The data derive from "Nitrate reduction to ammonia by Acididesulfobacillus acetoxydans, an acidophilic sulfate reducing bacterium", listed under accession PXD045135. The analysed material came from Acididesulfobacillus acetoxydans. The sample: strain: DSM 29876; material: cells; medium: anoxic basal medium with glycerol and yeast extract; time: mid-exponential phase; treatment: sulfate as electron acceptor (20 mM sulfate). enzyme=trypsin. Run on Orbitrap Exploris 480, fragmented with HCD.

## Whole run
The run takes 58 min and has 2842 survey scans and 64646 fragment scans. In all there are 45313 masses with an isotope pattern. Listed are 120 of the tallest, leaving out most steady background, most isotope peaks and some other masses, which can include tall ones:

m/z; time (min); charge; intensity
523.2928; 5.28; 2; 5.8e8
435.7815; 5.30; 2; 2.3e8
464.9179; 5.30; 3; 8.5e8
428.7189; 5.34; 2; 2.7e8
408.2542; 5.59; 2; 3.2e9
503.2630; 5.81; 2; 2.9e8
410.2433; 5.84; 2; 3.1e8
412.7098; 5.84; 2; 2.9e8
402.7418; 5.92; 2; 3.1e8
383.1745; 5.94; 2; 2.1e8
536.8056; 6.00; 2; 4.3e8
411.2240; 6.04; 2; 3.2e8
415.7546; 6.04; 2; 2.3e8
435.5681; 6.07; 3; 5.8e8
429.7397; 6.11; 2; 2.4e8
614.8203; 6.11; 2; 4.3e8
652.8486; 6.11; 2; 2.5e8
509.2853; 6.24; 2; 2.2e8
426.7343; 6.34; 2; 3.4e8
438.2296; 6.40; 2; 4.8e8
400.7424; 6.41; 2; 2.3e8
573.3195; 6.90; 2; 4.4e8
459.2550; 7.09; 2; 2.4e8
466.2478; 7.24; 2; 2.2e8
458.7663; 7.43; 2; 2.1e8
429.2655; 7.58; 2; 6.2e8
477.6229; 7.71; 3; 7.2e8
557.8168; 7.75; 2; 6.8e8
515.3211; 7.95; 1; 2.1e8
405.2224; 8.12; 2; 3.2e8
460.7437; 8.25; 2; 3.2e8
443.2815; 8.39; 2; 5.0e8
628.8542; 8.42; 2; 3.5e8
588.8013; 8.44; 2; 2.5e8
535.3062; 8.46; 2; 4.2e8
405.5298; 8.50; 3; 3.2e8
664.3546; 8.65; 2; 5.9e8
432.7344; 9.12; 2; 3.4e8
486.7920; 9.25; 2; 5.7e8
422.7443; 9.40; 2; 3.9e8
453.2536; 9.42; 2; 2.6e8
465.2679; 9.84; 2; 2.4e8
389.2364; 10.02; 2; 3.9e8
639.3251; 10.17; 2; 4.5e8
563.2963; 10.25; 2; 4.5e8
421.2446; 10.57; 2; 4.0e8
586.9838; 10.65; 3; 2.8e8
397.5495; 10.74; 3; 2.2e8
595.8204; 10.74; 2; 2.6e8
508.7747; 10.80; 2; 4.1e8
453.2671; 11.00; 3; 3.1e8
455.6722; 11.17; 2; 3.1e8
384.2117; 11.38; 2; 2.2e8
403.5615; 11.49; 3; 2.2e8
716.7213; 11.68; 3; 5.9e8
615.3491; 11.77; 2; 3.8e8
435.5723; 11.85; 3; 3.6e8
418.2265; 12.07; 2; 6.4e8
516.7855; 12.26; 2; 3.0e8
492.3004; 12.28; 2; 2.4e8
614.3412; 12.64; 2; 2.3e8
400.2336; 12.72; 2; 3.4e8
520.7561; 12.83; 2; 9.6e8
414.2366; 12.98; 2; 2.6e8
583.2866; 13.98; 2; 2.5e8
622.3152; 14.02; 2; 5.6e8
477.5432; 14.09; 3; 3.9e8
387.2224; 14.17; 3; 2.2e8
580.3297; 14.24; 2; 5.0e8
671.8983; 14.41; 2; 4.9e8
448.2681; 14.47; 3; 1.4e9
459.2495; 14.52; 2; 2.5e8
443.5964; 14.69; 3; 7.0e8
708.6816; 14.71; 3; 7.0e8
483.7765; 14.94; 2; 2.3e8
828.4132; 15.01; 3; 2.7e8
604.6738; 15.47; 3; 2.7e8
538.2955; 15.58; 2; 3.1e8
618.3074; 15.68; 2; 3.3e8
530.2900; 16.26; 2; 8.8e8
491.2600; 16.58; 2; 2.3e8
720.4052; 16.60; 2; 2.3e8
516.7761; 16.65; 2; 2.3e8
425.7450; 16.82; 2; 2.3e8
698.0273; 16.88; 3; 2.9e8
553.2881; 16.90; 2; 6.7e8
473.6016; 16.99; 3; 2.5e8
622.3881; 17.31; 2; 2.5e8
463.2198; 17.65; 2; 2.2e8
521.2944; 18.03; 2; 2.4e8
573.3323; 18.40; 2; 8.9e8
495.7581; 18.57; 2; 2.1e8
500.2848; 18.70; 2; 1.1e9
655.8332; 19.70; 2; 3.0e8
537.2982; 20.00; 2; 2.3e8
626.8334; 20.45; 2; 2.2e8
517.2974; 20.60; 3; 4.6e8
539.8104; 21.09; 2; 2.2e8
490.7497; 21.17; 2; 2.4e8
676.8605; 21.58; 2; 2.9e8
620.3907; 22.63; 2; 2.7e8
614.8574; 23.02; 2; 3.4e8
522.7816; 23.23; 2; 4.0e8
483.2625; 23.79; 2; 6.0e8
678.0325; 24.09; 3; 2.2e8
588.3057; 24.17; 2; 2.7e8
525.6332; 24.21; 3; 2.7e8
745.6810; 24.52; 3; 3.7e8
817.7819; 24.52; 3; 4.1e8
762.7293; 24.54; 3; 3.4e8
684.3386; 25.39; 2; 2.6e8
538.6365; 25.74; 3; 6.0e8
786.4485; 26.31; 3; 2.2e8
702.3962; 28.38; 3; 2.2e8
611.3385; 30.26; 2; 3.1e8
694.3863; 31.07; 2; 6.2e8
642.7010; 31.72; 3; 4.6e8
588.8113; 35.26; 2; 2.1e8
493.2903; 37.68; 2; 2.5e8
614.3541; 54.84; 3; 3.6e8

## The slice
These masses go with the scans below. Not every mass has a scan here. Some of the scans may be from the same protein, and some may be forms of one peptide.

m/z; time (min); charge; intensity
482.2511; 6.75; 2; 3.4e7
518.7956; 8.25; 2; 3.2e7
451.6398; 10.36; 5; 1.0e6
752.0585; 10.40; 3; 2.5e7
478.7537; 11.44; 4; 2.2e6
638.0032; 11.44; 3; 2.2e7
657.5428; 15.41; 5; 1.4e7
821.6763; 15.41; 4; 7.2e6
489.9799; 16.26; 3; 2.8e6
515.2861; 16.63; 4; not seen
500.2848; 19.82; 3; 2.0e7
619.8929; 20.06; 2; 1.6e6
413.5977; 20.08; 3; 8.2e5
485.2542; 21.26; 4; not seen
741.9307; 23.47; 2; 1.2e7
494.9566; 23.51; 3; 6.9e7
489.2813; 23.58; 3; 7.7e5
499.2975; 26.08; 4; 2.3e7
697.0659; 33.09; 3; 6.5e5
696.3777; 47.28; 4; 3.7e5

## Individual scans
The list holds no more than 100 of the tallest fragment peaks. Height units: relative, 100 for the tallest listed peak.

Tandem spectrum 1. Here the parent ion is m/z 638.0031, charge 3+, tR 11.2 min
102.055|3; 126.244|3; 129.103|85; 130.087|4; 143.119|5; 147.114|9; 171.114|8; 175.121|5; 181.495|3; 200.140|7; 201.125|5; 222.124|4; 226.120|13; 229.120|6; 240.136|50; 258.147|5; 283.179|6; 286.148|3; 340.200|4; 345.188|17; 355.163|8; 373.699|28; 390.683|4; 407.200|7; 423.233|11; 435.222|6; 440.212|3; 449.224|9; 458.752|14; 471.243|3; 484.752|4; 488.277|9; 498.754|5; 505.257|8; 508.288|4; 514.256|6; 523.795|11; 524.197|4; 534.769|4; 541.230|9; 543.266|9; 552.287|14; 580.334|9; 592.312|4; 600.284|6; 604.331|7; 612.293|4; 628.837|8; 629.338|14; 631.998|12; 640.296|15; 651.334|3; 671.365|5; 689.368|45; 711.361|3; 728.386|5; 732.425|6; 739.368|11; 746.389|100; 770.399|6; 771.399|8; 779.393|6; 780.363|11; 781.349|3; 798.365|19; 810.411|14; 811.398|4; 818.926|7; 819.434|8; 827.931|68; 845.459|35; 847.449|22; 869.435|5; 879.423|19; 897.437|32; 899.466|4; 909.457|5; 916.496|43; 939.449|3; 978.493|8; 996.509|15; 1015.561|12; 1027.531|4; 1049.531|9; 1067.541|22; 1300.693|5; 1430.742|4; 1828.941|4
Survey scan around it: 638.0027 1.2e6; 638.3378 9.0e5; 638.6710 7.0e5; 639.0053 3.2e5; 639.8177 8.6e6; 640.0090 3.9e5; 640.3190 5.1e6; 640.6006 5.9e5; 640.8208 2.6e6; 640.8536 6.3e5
Putative IDs:
1. EKPQEGEVVAVGPGKMEK (prob. 99%)
From: Co-chaperonin GroES (groES, A0A8S0XB40)
Peak assignments: {"y7": 746.39, "y1-H2O": 129.10, "y16++": 827.93, "b2-H2O": 240.14, "y6": 689.37, "y9": 916.50, "y8": 845.46, "b8": 897.44, "y7++": 373.70, "b10": 1067.54, "b8-H2O": 879.42, "b7": 798.37, "y6++": 345.19, "b9": 996.51, "PQEGEV internal": 640.30, "y9++": 458.75, "b16-NH3++": 810.41, "y16+++": 552.29, "PQ internal": 226.12, "y10": 1015.56, "precursor-H2O+++": 632.00, "y8++": 423.23, "b7-H2O": 780.36, "b8++": 449.22, "PQEGE internal": 541.23, "b10-H2O": 1049.53, "y1": 147.11, "PGKME internal": 543.27, "b9-H2O": 978.49, "b16++ isotope": 819.43, "VA internal": 171.11, "PQE internal": 355.16, "y3": 407.20, "b16++": 818.93, "EV internal": 229.12, "PGK internal": 283.18, "y15-H2O++": 770.40, "EV-CO internal": 201.13, "y7-H2O": 728.39, "y13": 1300.69, "b9++": 498.75, "VA-CO internal": 143.12, "a8": 869.44, "b2": 258.15, "y6-H2O": 671.37, "y10++": 508.29, "y9-NH3": 899.47, "GPGK internal": 340.20, "y5": 592.31, "y1-NH3": 130.09, "b7-H2O++": 390.68, "a1": 102.06, "b8-H2O++": 440.21}

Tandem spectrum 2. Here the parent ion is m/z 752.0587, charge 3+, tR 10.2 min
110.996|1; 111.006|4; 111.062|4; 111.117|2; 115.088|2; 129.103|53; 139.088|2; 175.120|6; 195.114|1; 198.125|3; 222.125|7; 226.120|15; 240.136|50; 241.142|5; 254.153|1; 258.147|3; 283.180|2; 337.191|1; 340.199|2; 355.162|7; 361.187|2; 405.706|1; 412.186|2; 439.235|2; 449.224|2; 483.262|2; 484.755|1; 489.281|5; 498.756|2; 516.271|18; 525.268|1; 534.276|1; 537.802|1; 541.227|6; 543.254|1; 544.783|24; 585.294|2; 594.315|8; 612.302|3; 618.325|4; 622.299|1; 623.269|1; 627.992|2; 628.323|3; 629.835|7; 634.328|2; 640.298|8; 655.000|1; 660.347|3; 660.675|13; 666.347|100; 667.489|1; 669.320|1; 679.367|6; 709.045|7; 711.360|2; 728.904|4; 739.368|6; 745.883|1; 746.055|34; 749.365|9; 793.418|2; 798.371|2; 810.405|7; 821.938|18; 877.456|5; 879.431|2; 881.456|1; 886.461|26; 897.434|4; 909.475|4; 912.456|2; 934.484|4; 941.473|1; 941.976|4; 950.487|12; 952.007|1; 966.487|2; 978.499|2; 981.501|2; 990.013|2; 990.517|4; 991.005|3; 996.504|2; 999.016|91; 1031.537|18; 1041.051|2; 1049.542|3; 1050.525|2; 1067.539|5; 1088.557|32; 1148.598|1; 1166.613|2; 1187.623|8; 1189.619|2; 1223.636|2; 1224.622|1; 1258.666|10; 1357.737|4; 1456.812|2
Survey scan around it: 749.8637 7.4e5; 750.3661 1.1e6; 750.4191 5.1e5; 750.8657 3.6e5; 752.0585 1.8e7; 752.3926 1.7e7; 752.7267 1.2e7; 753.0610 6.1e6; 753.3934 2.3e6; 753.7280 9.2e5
Compared with scan 1, the neutral mass is about 342.17 Da heavier. Shared peaks include that scan's b2, b7, b8, b8++, b9, b9++ and b10. Moved by the same mass, divided by the ion's charge: scan 1's y1 to 489.28 (y4 here), y3 to 749.37 (y6 here), y5 to 934.48 (y8 here), y6 to 1031.54 (y9 here), y6++ to 516.27 (y9++ here).
Putative IDs:
1. EKPQEGEVVAVGPGKMEKGER (prob. 99%)
From: Co-chaperonin GroES (groES, A0A8S0XB40)
Peak assignments: {"y19+++": 666.35, "y19++": 999.02, "b2-H2O": 240.14, "precursor-H2O+++": 746.06, "y10": 1088.56, "y17++": 886.46, "y10++": 544.78, "y16++": 821.94, "y9": 1031.54, "y9++": 516.27, "PQ internal": 226.12, "y18++": 950.49, "y12": 1258.67, "y6": 749.37, "y11++": 594.32, "y11": 1187.62, "PQEGEV internal": 640.30, "PQE internal": 355.16, "y12++": 629.84, "y20+++": 709.05, "y13++": 679.37, "PQEGE internal": 541.23, "y1": 175.12, "b10": 1067.54, "y7": 877.46, "y4": 489.28, "y13": 1357.74, "y14++": 728.90, "y5": 618.33, "y18-NH3++": 941.98, "b8": 897.43, "y8": 934.48, "b5": 612.30, "b2": 258.15, "PQ-CO internal": 198.13, "b10-H2O": 1049.54, "b8-H2O": 879.43, "b9": 996.50, "PGK internal": 283.18, "b9-H2O": 978.50, "y3": 361.19, "b9++": 498.76, "b12": 1223.64, "b7": 798.37, "b11": 1166.61, "y19-H2O++": 990.01, "y14": 1456.81, "y7++": 439.24, "GPGK internal": 340.20, "b10-NH3": 1050.53, "b4": 483.26, "b8++": 449.22, "PQEG internal": 412.19, "VGP internal": 254.15, "b6": 669.32, "b3-H2O": 337.19, "b10++": 534.28, "b11-H2O": 1148.60, "b10-H2O++": 525.27}

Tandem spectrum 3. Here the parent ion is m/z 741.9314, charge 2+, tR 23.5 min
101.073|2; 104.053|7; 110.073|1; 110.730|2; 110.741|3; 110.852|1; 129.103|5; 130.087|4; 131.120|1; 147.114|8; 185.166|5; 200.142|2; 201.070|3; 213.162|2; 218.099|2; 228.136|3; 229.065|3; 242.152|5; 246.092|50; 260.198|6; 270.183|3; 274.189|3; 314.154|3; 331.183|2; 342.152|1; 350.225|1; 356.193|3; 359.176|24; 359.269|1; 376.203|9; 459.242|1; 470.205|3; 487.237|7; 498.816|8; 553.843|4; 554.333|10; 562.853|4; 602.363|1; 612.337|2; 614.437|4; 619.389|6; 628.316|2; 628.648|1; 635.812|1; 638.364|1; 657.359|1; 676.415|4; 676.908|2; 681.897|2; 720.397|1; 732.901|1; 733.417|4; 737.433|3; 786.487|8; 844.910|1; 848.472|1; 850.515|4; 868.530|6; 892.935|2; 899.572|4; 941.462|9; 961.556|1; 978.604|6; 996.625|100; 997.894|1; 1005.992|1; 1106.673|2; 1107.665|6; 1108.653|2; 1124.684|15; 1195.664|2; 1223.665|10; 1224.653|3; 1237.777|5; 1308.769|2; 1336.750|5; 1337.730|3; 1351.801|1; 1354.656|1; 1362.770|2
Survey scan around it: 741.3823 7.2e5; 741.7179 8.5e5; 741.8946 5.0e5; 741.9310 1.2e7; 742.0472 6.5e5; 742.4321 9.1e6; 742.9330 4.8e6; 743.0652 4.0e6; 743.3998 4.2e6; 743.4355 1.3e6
Putative IDs:
1. MNIQPLGDRVVIK (prob. 99%)
From: Co-chaperonin GroES (groES, A0A8S0XB40)
Peak assignments: {"y9": 996.63, "b2": 246.09, "b3": 359.18, "y10": 1124.68, "b11": 1223.67, "y10-NH3++": 554.33, "y9++": 498.82, "y1": 147.11, "y7": 786.49, "b4": 487.24, "imm. M": 104.05, "y2": 260.20, "y11++": 619.39, "y10-NH3": 1107.67, "y9-H2O": 978.60, "VI-CO internal": 185.17, "IQ internal": 242.15, "y11": 1237.78, "b12": 1336.75, "y1-H2O": 129.10, "y10-H2O++": 553.84, "precursor-NH3++": 733.42, "y8": 899.57, "y5": 614.44, "y1-NH3": 130.09, "y12++": 676.42, "NIQ internal": 356.19, "NI internal": 228.14, "b4-NH3": 470.21, "b2-NH3": 229.07, "y10-H2O": 1106.67, "a11": 1195.66, "VI internal": 213.16, "imm. Q": 101.07, "b11++": 612.34, "a3": 331.18, "NI-CO internal": 200.14, "a2": 218.10, "y12": 1351.80, "a4": 459.24, "b3-NH3": 342.15, "y3": 359.27, "PLGDRV internal": 638.36}

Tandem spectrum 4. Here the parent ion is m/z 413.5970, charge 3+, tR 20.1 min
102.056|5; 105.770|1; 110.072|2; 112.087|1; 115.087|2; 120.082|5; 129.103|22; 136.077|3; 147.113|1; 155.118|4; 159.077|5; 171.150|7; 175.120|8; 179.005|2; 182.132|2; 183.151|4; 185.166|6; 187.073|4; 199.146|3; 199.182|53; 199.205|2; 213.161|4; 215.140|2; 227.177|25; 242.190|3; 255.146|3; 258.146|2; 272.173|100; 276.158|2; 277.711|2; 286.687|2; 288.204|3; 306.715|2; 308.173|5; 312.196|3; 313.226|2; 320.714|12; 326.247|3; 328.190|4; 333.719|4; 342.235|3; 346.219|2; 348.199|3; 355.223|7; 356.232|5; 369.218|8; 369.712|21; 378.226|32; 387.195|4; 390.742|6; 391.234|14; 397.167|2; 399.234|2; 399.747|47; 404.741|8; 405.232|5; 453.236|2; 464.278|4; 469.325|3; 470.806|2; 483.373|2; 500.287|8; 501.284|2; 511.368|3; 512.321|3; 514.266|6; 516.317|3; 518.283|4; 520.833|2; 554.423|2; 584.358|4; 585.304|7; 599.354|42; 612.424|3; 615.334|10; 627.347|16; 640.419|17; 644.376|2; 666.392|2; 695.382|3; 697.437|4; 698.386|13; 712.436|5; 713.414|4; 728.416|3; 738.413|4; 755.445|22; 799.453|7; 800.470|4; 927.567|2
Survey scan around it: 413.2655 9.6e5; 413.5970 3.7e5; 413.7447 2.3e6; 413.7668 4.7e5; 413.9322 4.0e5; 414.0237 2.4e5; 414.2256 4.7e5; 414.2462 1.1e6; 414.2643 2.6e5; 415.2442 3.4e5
Putative IDs:
1. VVIKALPLEEK (prob. 90%)
From: Co-chaperonin GroES (groES, A0A8S0XB40)
Peak assignments: {"y1-H2O": 129.10, "y5": 615.33, "a2": 171.15, "y7": 799.45, "y5++": 308.17, "imm. E": 102.06, "y3-H2O": 387.20, "y4": 518.28, "y8++": 464.28, "b2": 199.15, "b5": 511.37, "y6": 728.42, "y8": 927.57, "y2": 276.16, "y2-H2O": 258.15, "y1": 147.11}
Likely interfering peptide: LIVIDPR/2 at m/z 413.27, with y1 175.12, b2 227.18, y2 272.17, b3 326.25, y4 500.29, y5 599.35, y6 712.44

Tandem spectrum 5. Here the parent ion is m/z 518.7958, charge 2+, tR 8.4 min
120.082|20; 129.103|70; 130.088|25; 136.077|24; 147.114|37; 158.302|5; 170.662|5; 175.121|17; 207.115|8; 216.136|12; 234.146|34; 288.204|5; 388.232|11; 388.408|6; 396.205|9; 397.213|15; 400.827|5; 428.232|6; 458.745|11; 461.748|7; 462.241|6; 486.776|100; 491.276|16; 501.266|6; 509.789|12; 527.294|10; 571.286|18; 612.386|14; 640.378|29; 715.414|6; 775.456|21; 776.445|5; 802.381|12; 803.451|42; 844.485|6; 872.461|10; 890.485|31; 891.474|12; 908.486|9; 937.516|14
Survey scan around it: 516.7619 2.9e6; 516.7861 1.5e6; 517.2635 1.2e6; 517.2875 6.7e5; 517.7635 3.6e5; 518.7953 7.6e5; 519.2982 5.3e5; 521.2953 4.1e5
Putative IDs:
1. VGDRVIYSK (prob. 99%)
From: Co-chaperonin GroES (groES, A0A8S0XB40)
Peak assignments: {"a2": 129.10, "b7": 803.45, "y1": 147.11, "y2": 234.15, "b8": 890.49, "b6": 640.38, "y1-NH3": 130.09, "imm. Y": 136.08, "a7": 775.46, "y3": 397.21, "y8": 937.52, "a6": 612.39, "y2-H2O": 216.14, "precursor-H2O++": 509.79, "b5": 527.29, "b8-H2O": 872.46, "b4": 428.23}

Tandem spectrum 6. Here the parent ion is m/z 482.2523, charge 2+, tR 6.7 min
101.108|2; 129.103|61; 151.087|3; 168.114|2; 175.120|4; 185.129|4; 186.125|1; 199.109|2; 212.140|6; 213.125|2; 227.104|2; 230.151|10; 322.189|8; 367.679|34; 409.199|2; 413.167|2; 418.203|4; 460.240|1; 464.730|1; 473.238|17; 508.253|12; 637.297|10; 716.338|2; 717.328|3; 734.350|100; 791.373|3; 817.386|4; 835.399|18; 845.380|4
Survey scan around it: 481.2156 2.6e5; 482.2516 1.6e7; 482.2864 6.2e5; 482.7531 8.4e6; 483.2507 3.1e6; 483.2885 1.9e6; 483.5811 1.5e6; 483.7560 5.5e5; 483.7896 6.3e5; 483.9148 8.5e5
Putative IDs:
1. KTPEGEFR (prob. 99%)
From: Putative septation protein SpoVG (spoVG, A0A8S0X393)
Peak assignments: {"y6": 734.35, "y6++": 367.68, "y7": 835.40, "y4": 508.25, "b2": 230.15, "y5": 637.30, "y2": 322.19, "b2-H2O": 212.14, "y7++": 418.20, "y1": 175.12, "y7-H2O": 817.39, "y6-NH3": 717.33, "a1": 101.11, "TP internal": 199.11, "PE internal": 227.10, "PEGE internal": 413.17, "y7-H2O++": 409.20, "b2-NH3": 213.13, "y6-H2O": 716.34}

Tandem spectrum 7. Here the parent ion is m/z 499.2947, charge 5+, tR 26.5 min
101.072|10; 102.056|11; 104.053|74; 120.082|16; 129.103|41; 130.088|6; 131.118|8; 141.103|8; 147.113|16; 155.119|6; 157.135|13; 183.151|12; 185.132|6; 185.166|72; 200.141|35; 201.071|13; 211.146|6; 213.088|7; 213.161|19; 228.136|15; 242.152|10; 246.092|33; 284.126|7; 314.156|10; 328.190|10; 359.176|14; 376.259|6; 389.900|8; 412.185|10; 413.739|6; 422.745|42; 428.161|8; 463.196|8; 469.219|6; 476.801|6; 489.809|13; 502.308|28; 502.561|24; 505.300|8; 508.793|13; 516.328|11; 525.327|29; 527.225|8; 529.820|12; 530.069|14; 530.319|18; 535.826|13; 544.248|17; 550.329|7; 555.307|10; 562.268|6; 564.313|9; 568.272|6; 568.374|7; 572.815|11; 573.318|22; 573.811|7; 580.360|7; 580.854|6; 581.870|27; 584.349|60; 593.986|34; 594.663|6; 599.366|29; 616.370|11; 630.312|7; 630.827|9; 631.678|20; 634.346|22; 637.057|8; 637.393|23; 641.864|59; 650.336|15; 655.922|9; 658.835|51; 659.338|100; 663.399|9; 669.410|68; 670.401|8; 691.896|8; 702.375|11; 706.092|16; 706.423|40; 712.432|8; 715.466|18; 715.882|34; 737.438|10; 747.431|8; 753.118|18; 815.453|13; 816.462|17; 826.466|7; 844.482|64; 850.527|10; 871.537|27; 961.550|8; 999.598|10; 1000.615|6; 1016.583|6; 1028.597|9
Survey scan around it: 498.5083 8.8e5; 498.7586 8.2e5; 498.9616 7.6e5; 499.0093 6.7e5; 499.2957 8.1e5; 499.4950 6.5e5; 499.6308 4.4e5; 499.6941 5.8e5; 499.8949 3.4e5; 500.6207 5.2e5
Against scan 3, this peptide measures about 1009.59 Da heavier. The peaks in common include that scan's b2, b3 and y1.
Putative IDs:
1. MNIQPLGDRVVIKALPLEEKTK (prob. 99%)
From: Co-chaperonin GroES (groES, A0A8S0XB40)
Peak assignments: {"imm. M": 104.05, "y18+++": 669.41, "y7": 844.48, "y7++": 422.75, "y1-H2O": 129.10, "b2": 246.09, "y16+++": 599.37, "y5": 634.35, "y1": 147.11, "b3": 359.18, "imm. E": 102.06, "imm. Q": 101.07, "y9": 1028.60, "y4": 505.30, "y6": 747.43, "y17+++": 637.06, "y7-H2O": 826.47, "y15+++": 580.36, "b15+++": 550.33, "y7-H2O++": 413.74, "b4-H2O": 469.22, "y3": 376.26, "y1-NH3": 130.09}
Likely interfering peptide: FGNGSVLGDETVLFRHDK/4 at m/z 498.51, with b5 463.20, y4 555.31, b6 562.27, y5 702.38, y6 815.45

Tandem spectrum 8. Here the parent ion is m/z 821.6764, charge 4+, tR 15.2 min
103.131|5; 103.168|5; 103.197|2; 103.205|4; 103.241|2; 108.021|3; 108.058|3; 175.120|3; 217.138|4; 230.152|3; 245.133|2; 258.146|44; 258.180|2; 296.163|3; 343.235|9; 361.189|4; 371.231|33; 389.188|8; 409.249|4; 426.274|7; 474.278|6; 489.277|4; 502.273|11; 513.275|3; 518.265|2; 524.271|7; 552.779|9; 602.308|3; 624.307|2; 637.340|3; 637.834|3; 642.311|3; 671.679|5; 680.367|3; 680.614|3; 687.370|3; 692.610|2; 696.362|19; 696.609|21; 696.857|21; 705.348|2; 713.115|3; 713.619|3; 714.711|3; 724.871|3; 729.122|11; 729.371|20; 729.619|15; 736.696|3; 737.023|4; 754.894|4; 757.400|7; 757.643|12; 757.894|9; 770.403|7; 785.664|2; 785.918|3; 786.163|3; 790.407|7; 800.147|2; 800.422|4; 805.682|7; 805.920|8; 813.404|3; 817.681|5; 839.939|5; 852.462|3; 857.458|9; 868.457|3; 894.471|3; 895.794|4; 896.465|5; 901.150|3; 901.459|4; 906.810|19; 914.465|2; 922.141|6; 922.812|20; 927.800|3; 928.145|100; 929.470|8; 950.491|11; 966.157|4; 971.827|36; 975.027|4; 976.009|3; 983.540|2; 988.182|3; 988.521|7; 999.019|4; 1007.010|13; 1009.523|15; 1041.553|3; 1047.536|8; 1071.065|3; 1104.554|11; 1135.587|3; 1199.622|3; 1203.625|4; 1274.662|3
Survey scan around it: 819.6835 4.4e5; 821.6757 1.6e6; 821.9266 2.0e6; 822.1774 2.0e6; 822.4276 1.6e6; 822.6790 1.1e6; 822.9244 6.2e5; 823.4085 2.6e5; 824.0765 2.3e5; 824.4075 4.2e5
Relative to scan 2, this peptide measures about 1029.52 Da heavier. The peaks in common include scan 2's y1, y3 and y4. Shifted by that mass, divided by the ion's charge: scan 2's y19+++ to 1009.52 (y28+++ here).
Putative IDs:
1. SGIIMPDTAKEKPQEGEVVAVGPGKM(+15.99)EKGER (prob. 99%)
From: Co-chaperonin GroES (groES, A0A8S0XB40)
Peak assignments: {"y26+++": 928.15, "b3": 258.15, "y27+++": 971.83, "b4": 371.23, "y28+++": 1009.52, "y19++": 1007.01, "b5": 502.27, "y10": 1104.55, "y8": 950.49, "y10++": 552.78, "a4": 343.24, "y24+++": 857.46, "y9": 1047.54, "precursor-CH4SO++++": 805.68, "y9++": 524.27, "y21+++": 757.40, "a5": 474.28, "y19+++": 671.68, "IM-CO internal": 217.14, "y3": 361.19, "y11": 1203.63, "y4": 489.28, "y25+++": 895.79, "y13++": 687.37, "y21++": 1135.59, "y12": 1274.66, "y20++": 1071.07, "y1": 175.12, "y11++": 602.31, "y12++": 637.83, "PDTAK internal": 513.28, "a3": 230.15, "y29++++ 2nd isotope": 786.16, "y29++++ isotope": 785.92, "y22++": 1199.62, "PDTAKE internal": 642.31, "y17++": 894.47, "IM internal": 245.13, "y29++++": 785.66, "y9-CH4SO": 983.54}

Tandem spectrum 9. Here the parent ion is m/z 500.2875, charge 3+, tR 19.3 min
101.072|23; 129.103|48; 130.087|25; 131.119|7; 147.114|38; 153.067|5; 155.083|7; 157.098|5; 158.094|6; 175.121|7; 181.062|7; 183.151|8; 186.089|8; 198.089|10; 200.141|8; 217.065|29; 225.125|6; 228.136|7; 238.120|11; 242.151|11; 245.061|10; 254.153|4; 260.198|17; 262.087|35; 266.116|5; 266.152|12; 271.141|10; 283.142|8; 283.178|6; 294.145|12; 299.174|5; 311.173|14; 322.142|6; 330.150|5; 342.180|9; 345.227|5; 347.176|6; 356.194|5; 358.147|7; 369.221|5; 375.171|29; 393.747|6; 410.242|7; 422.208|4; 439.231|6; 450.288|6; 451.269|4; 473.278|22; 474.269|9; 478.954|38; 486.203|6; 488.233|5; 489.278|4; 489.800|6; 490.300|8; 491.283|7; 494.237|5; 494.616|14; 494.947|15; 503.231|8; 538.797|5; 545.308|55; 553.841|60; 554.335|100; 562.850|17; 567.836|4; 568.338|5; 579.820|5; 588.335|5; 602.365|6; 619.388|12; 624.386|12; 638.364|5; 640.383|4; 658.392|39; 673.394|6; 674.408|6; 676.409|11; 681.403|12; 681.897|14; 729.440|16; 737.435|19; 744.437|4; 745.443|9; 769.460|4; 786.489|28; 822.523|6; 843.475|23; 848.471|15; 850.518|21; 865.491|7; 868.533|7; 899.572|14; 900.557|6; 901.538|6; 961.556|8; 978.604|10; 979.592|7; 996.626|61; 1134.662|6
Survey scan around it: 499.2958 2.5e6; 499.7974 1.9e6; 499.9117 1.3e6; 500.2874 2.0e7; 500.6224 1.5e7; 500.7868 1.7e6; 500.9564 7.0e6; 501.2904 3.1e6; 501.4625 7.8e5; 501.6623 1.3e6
Against scan 3, the neutral mass is about 15.99 Da heavier. Shared peaks include scan 3's y1, y2, y7, y8, y9, y11++ and y12++. Shifted by that mass: scan 3's b2 to 262.09, b3 to 375.17, b4 to 503.23.
Putative IDs:
1. M(+15.99)NIQPLGDRVVIK (prob. 99%)
From: Co-chaperonin GroES (groES, A0A8S0XB40)
Peak assignments: {"y10-NH3++": 554.34, "y9": 996.63, "y10-H2O++": 553.84, "y1-H2O": 129.10, "precursor-CH4SO+++": 478.95, "y1": 147.11, "b2": 262.09, "b3": 375.17, "y7": 786.49, "y1-NH3": 130.09, "imm. Q": 101.07, "y10++": 562.85, "y2": 260.20, "precursor-NH3+++ isotope": 494.95, "y8": 899.57, "precursor-NH3+++": 494.62, "b3-CH4SO": 311.17, "y11++": 619.39, "IQ internal": 242.15, "y12++": 676.41, "b2-CH4SO": 198.09, "b2-NH3": 245.06, "NI-CO internal": 200.14, "b4": 503.23, "y9-NH3++": 490.30, "y9-NH3": 979.59, "NI internal": 228.14, "b3-NH3": 358.15, "y8++": 450.29, "a3": 347.18, "b4-NH3": 486.20, "y7++": 393.75, "b4-CH4SO": 439.23, "NIQ internal": 356.19, "PLGDRV internal": 638.36, "y7-NH3": 769.46}
Likely interfering peptide: GVNALAEAVR/2 at m/z 500.28, with b2 157.10, y1 175.12, b3 271.14, b4 342.18, y3 345.23, y4 474.27, y5 545.31, y6 658.39, y8 843.48

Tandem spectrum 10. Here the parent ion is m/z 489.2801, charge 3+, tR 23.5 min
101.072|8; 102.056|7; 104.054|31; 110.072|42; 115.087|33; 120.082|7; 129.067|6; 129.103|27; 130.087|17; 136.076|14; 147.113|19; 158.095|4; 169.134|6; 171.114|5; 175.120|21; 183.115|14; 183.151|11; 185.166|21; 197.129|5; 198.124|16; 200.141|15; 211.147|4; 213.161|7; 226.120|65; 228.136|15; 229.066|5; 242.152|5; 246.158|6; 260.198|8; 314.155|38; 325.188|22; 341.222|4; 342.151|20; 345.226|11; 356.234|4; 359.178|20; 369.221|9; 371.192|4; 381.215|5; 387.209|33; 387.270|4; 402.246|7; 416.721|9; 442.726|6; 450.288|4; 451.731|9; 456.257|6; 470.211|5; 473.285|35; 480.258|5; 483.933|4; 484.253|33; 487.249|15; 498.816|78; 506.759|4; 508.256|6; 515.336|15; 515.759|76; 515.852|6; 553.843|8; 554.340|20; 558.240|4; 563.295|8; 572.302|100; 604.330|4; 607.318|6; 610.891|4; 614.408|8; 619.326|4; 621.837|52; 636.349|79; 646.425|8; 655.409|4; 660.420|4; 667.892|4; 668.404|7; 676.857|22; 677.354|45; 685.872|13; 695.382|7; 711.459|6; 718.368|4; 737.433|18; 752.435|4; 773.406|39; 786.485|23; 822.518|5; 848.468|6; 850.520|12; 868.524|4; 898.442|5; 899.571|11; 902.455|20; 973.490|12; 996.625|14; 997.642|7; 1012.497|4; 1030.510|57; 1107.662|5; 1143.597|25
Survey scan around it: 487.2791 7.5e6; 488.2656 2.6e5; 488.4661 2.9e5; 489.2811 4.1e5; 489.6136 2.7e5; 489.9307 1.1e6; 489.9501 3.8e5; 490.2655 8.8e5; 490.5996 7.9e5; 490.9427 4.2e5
Relative to scan 3, the neutral mass is about 17.03 Da lighter. Shared peaks include that scan's b3, y1, y2, y7, y8, y9 and y9++. Moved by the same mass, divided by the ion's charge: scan 3's b4 to 470.21, y10 to 1107.66, y12++ to 667.89.
Putative IDs:
1. MNIQ(-17.03)PLGDRVVIK (prob. 65%)
2. MN(-17.03)IQPLGDRVVIK (prob. 20%)
From: Co-chaperonin GroES (groES, A0A8S0XB40)
Peak assignments, taking the likeliest candidate: {"y9++": 498.82, "imm. M": 104.05, "y1-H2O": 129.10, "y7": 786.49, "b3": 359.18, "y10++": 554.34, "b3-NH3": 342.15, "y1": 147.11, "y1-NH3": 130.09, "y9": 996.63, "y8": 899.57, "y2": 260.20, "y6-H2O": 711.46, "b4": 470.21, "b2-NH3": 229.07, "y10": 1107.66, "y12++": 667.89, "y8++": 450.29, "y6-H2O++": 356.23}

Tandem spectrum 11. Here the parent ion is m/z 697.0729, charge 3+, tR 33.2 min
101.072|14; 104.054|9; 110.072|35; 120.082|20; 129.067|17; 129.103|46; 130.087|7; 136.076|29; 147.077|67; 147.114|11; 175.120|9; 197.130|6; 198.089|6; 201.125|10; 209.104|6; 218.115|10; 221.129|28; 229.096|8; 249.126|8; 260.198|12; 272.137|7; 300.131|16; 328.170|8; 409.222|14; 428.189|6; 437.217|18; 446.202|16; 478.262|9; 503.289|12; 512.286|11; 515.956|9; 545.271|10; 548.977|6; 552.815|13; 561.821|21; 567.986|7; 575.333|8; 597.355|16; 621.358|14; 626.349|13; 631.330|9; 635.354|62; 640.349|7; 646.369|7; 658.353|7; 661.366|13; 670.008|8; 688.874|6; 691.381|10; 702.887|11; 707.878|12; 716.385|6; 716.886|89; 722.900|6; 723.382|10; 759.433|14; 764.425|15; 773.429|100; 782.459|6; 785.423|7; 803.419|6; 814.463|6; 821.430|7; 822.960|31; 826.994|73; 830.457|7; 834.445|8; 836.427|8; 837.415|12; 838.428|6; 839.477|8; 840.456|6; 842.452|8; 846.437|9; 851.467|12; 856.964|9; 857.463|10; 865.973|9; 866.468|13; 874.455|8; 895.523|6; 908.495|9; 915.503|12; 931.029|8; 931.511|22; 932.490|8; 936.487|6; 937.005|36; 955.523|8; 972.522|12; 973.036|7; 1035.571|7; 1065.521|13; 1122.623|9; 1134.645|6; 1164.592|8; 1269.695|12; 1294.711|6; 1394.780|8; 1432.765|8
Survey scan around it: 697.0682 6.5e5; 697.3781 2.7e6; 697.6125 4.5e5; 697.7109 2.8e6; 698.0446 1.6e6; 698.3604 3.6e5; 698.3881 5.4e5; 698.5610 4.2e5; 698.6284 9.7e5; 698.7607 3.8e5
Putative IDs:
1. DIAHPISAAAREVIQSAVLK (prob. 90%)
From: Putative septation protein SpoVG (spoVG, A0A8S0X393)
Peak assignments: {"y16++": 826.99, "y1-H2O": 129.10, "imm. H": 110.07, "b4": 437.22, "y17+++": 597.36, "a4": 409.22, "imm. Q": 101.07, "b17++ isotope": 866.47, "y2": 260.20, "b18++": 915.50, "y1": 147.11, "b17-NH3++": 857.46, "a2": 201.13, "b17++": 865.97, "b17-H2O++": 856.96, "y1-NH3": 130.09, "b16++": 830.46, "b7-H2O": 716.39, "b14++": 722.90, "y17++": 895.52}
Likely interfering peptide: RKPELGTGPSVFYLVGGGGAGA/3 at m/z 697.38, with y2 147.08, y3 218.12, y7 446.20, y8 545.27, y9 658.35, b7 782.46, b8 839.48, b12 1269.70, b13 1432.77

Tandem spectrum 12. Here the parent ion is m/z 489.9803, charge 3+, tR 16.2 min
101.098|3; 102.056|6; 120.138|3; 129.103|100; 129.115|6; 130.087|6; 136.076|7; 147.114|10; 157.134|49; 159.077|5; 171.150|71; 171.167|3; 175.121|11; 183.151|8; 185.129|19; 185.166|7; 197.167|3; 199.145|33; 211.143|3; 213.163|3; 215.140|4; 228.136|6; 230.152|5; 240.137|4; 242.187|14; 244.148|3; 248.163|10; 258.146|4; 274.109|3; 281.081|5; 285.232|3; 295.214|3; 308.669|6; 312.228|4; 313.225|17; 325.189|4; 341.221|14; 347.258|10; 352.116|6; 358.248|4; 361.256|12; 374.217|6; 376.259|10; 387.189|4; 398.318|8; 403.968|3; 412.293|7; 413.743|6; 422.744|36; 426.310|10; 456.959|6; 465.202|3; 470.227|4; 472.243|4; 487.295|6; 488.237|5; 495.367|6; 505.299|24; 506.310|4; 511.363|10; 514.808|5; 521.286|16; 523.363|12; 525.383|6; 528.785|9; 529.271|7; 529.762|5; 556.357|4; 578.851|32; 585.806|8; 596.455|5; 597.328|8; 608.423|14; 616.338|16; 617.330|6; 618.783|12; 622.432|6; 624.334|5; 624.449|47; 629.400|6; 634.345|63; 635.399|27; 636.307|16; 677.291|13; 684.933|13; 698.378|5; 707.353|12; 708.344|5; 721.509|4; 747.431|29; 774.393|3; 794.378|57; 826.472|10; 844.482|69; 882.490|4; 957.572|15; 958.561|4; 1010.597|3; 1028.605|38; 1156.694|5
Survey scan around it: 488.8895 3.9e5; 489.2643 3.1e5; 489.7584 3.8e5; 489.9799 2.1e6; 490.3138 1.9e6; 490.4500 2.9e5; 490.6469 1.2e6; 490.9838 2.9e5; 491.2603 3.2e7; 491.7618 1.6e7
Compared with scan 4, this peptide measures about 229.15 Da heavier. The peaks in common include that scan's b2, b5 and y1. Shifted by that mass, divided by the ion's charge: that scan's y2 to 505.30 (y4 here), y4 to 747.43 (y6 here), y5 to 844.48 (y7 here), y5++ to 422.74 (y7++ here), y6 to 957.57 (y8 here).
Putative IDs:
1. VVIKALPLEEKTK (prob. 99%)
From: Co-chaperonin GroES (groES, A0A8S0XB40)
Peak assignments: {"y1-H2O": 129.10, "a2": 171.15, "y7": 844.48, "y5": 634.35, "AL-CO internal": 157.13, "b6": 624.45, "y9": 1028.61, "y7++": 422.74, "b2": 199.15, "y10++": 578.85, "y6": 747.43, "y11++": 635.40, "y4": 505.30, "AL internal": 185.13, "IKA internal": 313.23, "y5-H2O": 616.34, "y8": 957.57, "IK internal": 242.19, "y12++": 684.93, "b7++": 361.26, "y1": 147.11, "b5": 511.36, "IKAL internal": 426.31, "y2": 248.16, "y7-H2O": 826.47, "y3": 376.26, "PLEEK internal": 597.33, "VI-CO internal": 185.17, "VIKA internal": 412.29, "y7-H2O++": 413.74, "imm. E": 102.06, "y4-H2O": 487.30, "y1-NH3": 130.09, "y12+++": 456.96, "y6++": 374.22, "y5-H2O++": 308.67, "y10": 1156.69, "y9++": 514.81, "y2-H2O": 230.15, "EEKT internal": 488.24, "PLEEKT internal": 698.38, "a6": 596.46, "b3": 312.23, "b7": 721.51, "y3-H2O": 358.25, "EK internal": 258.15, "EK-H2O internal": 240.14, "EEK internal": 387.19, "VI internal": 213.16, "y4-H2O++": 244.15, "y9-H2O": 1010.60}

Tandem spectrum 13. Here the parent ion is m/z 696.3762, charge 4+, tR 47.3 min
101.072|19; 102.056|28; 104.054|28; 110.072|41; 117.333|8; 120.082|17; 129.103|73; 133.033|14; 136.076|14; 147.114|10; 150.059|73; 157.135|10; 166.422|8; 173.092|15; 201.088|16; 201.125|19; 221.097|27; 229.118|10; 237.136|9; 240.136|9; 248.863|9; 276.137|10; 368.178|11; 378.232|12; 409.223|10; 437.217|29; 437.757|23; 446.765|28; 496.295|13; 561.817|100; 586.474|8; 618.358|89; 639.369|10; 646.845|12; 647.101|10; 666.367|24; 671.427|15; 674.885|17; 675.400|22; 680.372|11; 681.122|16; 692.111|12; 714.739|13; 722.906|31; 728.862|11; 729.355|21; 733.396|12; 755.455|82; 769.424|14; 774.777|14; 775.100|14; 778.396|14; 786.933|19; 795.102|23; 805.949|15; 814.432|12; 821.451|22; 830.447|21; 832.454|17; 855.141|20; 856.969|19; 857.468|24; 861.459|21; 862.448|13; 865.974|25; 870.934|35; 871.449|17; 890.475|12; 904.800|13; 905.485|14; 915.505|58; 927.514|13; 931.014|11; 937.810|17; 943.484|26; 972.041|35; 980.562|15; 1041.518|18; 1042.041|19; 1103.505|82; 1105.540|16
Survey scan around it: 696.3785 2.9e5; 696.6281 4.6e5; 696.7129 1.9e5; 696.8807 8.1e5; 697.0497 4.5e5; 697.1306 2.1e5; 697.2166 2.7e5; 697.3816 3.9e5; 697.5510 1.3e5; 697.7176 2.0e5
Against scan 11, the neutral mass is about 693.28 Da heavier. Recurring here: scan 11's b4, b14++, b16++, b17++ and b18++.
Putative IDs:
1. DIAHPISAAAREVIQSAVLKAYQEAM (prob. 90%)
From: Putative septation protein SpoVG (spoVG, A0A8S0X393)
Peak assignments: {"y1": 150.06, "b18++": 915.51, "imm. H": 110.07, "b19++": 972.04, "b14++": 722.91, "b4": 437.22, "imm. M": 104.05, "imm. E": 102.06, "y2": 221.10, "b17++": 865.97, "b17-NH3++": 857.47, "b13++": 666.37, "b16-H2O++": 821.45, "b16++": 830.45, "b17-H2O++": 856.97, "imm. Q": 101.07, "a2": 201.13, "b15++": 786.93, "imm. Y": 136.08, "b21+++": 714.74, "precursor-NH3++++": 692.11, "b2": 229.12, "a4": 409.22}

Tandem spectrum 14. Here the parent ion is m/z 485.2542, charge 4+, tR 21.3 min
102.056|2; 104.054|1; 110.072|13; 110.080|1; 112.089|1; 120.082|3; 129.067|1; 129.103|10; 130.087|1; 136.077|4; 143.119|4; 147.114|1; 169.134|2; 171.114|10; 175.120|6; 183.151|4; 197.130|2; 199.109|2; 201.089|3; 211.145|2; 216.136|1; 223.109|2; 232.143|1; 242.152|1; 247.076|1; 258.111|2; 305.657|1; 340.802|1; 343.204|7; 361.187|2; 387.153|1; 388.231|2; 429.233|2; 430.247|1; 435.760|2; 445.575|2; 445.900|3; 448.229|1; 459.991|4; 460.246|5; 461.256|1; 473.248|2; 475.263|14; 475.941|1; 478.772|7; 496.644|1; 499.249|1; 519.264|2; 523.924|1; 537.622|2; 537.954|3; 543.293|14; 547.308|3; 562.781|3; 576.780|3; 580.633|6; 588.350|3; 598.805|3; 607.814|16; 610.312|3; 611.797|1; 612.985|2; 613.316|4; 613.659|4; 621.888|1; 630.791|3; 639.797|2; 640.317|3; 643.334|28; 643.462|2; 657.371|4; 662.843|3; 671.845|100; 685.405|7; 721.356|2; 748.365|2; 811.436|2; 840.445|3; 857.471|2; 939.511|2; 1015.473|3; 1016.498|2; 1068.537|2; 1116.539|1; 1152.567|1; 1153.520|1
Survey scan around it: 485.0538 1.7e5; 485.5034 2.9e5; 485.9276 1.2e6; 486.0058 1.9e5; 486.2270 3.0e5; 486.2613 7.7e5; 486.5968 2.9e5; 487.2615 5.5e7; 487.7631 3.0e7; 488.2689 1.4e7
Putative IDs:
1. TPEGEFRDIAHPISAAAR (prob. 99%)
From: Putative septation protein SpoVG (spoVG, A0A8S0X393)
Peak assignments: {"y5": 475.26, "imm. H": 110.07, "a2": 171.11, "y7": 685.41, "y7++": 343.20, "y16+++": 580.63, "y1": 175.12, "y17++++ isotope": 460.25, "y17+++ isotope": 613.32, "y17++++": 459.99, "y6": 588.35, "imm. F": 120.08, "imm. E": 102.06, "b2": 199.11, "y17+++": 612.99, "y4": 388.23, "y15+++": 537.62, "b10": 1116.54, "imm. R-NH3": 112.09}

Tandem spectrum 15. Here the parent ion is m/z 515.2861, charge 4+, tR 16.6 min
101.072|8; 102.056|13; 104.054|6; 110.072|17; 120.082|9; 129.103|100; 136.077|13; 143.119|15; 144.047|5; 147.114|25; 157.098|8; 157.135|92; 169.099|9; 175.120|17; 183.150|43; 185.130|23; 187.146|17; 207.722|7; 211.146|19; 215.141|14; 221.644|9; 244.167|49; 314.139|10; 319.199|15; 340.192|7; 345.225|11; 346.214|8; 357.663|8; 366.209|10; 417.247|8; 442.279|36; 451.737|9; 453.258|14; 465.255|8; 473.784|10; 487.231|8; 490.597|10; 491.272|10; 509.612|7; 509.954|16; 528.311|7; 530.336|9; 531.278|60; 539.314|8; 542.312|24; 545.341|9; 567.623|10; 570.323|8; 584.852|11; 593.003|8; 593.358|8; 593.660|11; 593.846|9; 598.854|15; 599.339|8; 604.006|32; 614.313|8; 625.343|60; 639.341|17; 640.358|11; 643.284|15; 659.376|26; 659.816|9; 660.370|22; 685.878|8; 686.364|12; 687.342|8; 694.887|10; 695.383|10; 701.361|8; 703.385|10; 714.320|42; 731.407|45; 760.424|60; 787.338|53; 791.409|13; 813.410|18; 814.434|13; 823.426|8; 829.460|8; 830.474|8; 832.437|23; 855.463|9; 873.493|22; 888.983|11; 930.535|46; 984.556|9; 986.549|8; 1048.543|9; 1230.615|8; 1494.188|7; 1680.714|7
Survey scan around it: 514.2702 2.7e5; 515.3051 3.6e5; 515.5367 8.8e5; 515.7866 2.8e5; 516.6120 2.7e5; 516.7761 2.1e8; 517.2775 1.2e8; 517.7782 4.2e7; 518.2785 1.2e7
Putative IDs:
1. ALPLEEKTKSGIIM(+15.99)PDTAK (prob. 99%)
From: Co-chaperonin GroES (groES, A0A8S0XB40)
Peak assignments: {"y1-H2O": 129.10, "a2": 157.14, "y17+++": 625.34, "y5": 531.28, "y1": 147.11, "b15+++": 542.31, "y15++": 832.44, "b2": 185.13, "y12++": 639.34, "b14+++": 509.95, "y3": 319.20, "imm. E": 102.06, "y7": 791.41, "y16++": 888.98, "y13-NH3++ isotope": 695.38, "y13-NH3++": 694.89, "y13++": 703.39, "PDT internal": 314.14, "y10": 1048.54, "y15-H2O++": 823.43, "imm. M": 104.05}

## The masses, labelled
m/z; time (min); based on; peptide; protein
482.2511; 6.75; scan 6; KTPEGEFR; spoVG
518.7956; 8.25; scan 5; VGDRVIYSK; groES
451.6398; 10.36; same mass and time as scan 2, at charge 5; EKPQEGEVVAVGPGKMEKGER; groES
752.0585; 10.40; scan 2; EKPQEGEVVAVGPGKMEKGER; groES
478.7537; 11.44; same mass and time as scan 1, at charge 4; EKPQEGEVVAVGPGKMEK; groES
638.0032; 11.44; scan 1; EKPQEGEVVAVGPGKMEK; groES
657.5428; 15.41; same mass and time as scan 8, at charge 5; SGIIMPDTAKEKPQEGEVVAVGPGKM(+15.99)EKGER; groES
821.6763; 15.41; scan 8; SGIIMPDTAKEKPQEGEVVAVGPGKM(+15.99)EKGER; groES
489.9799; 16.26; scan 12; VVIKALPLEEKTK; groES
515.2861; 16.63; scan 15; ALPLEEKTKSGIIM(+15.99)PDTAK; groES
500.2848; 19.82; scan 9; M(+15.99)NIQPLGDRVVIK; groES
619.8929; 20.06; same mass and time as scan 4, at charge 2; VVIKALPLEEK; groES
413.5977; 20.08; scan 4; VVIKALPLEEK; groES
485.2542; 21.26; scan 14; TPEGEFRDIAHPISAAAR; spoVG
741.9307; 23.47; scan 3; MNIQPLGDRVVIK; groES
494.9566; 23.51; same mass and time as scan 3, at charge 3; MNIQPLGDRVVIK; groES
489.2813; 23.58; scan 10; MNIQ(-17.03)PLGDRVVIK (site uncertain); groES
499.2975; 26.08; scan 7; MNIQPLGDRVVIKALPLEEKTK; groES
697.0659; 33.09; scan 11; DIAHPISAAAREVIQSAVLK; spoVG
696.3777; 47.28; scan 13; DIAHPISAAAREVIQSAVLKAYQEAM; spoVG

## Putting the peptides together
- Scans 1, 2, 3, 4, 5, 7, 8, 9, 10, 12 and 15: 9 peptides of Co-chaperonin GroES (groES, A0A8S0XB40). These scans cover residues 1-53 and 60-68 of its 94 residues.
- Scans 6, 11, 13 and 14: 4 peptides of Putative septation protein SpoVG (spoVG, A0A8S0X393). These scans cover residues 51-84 of its 84 residues.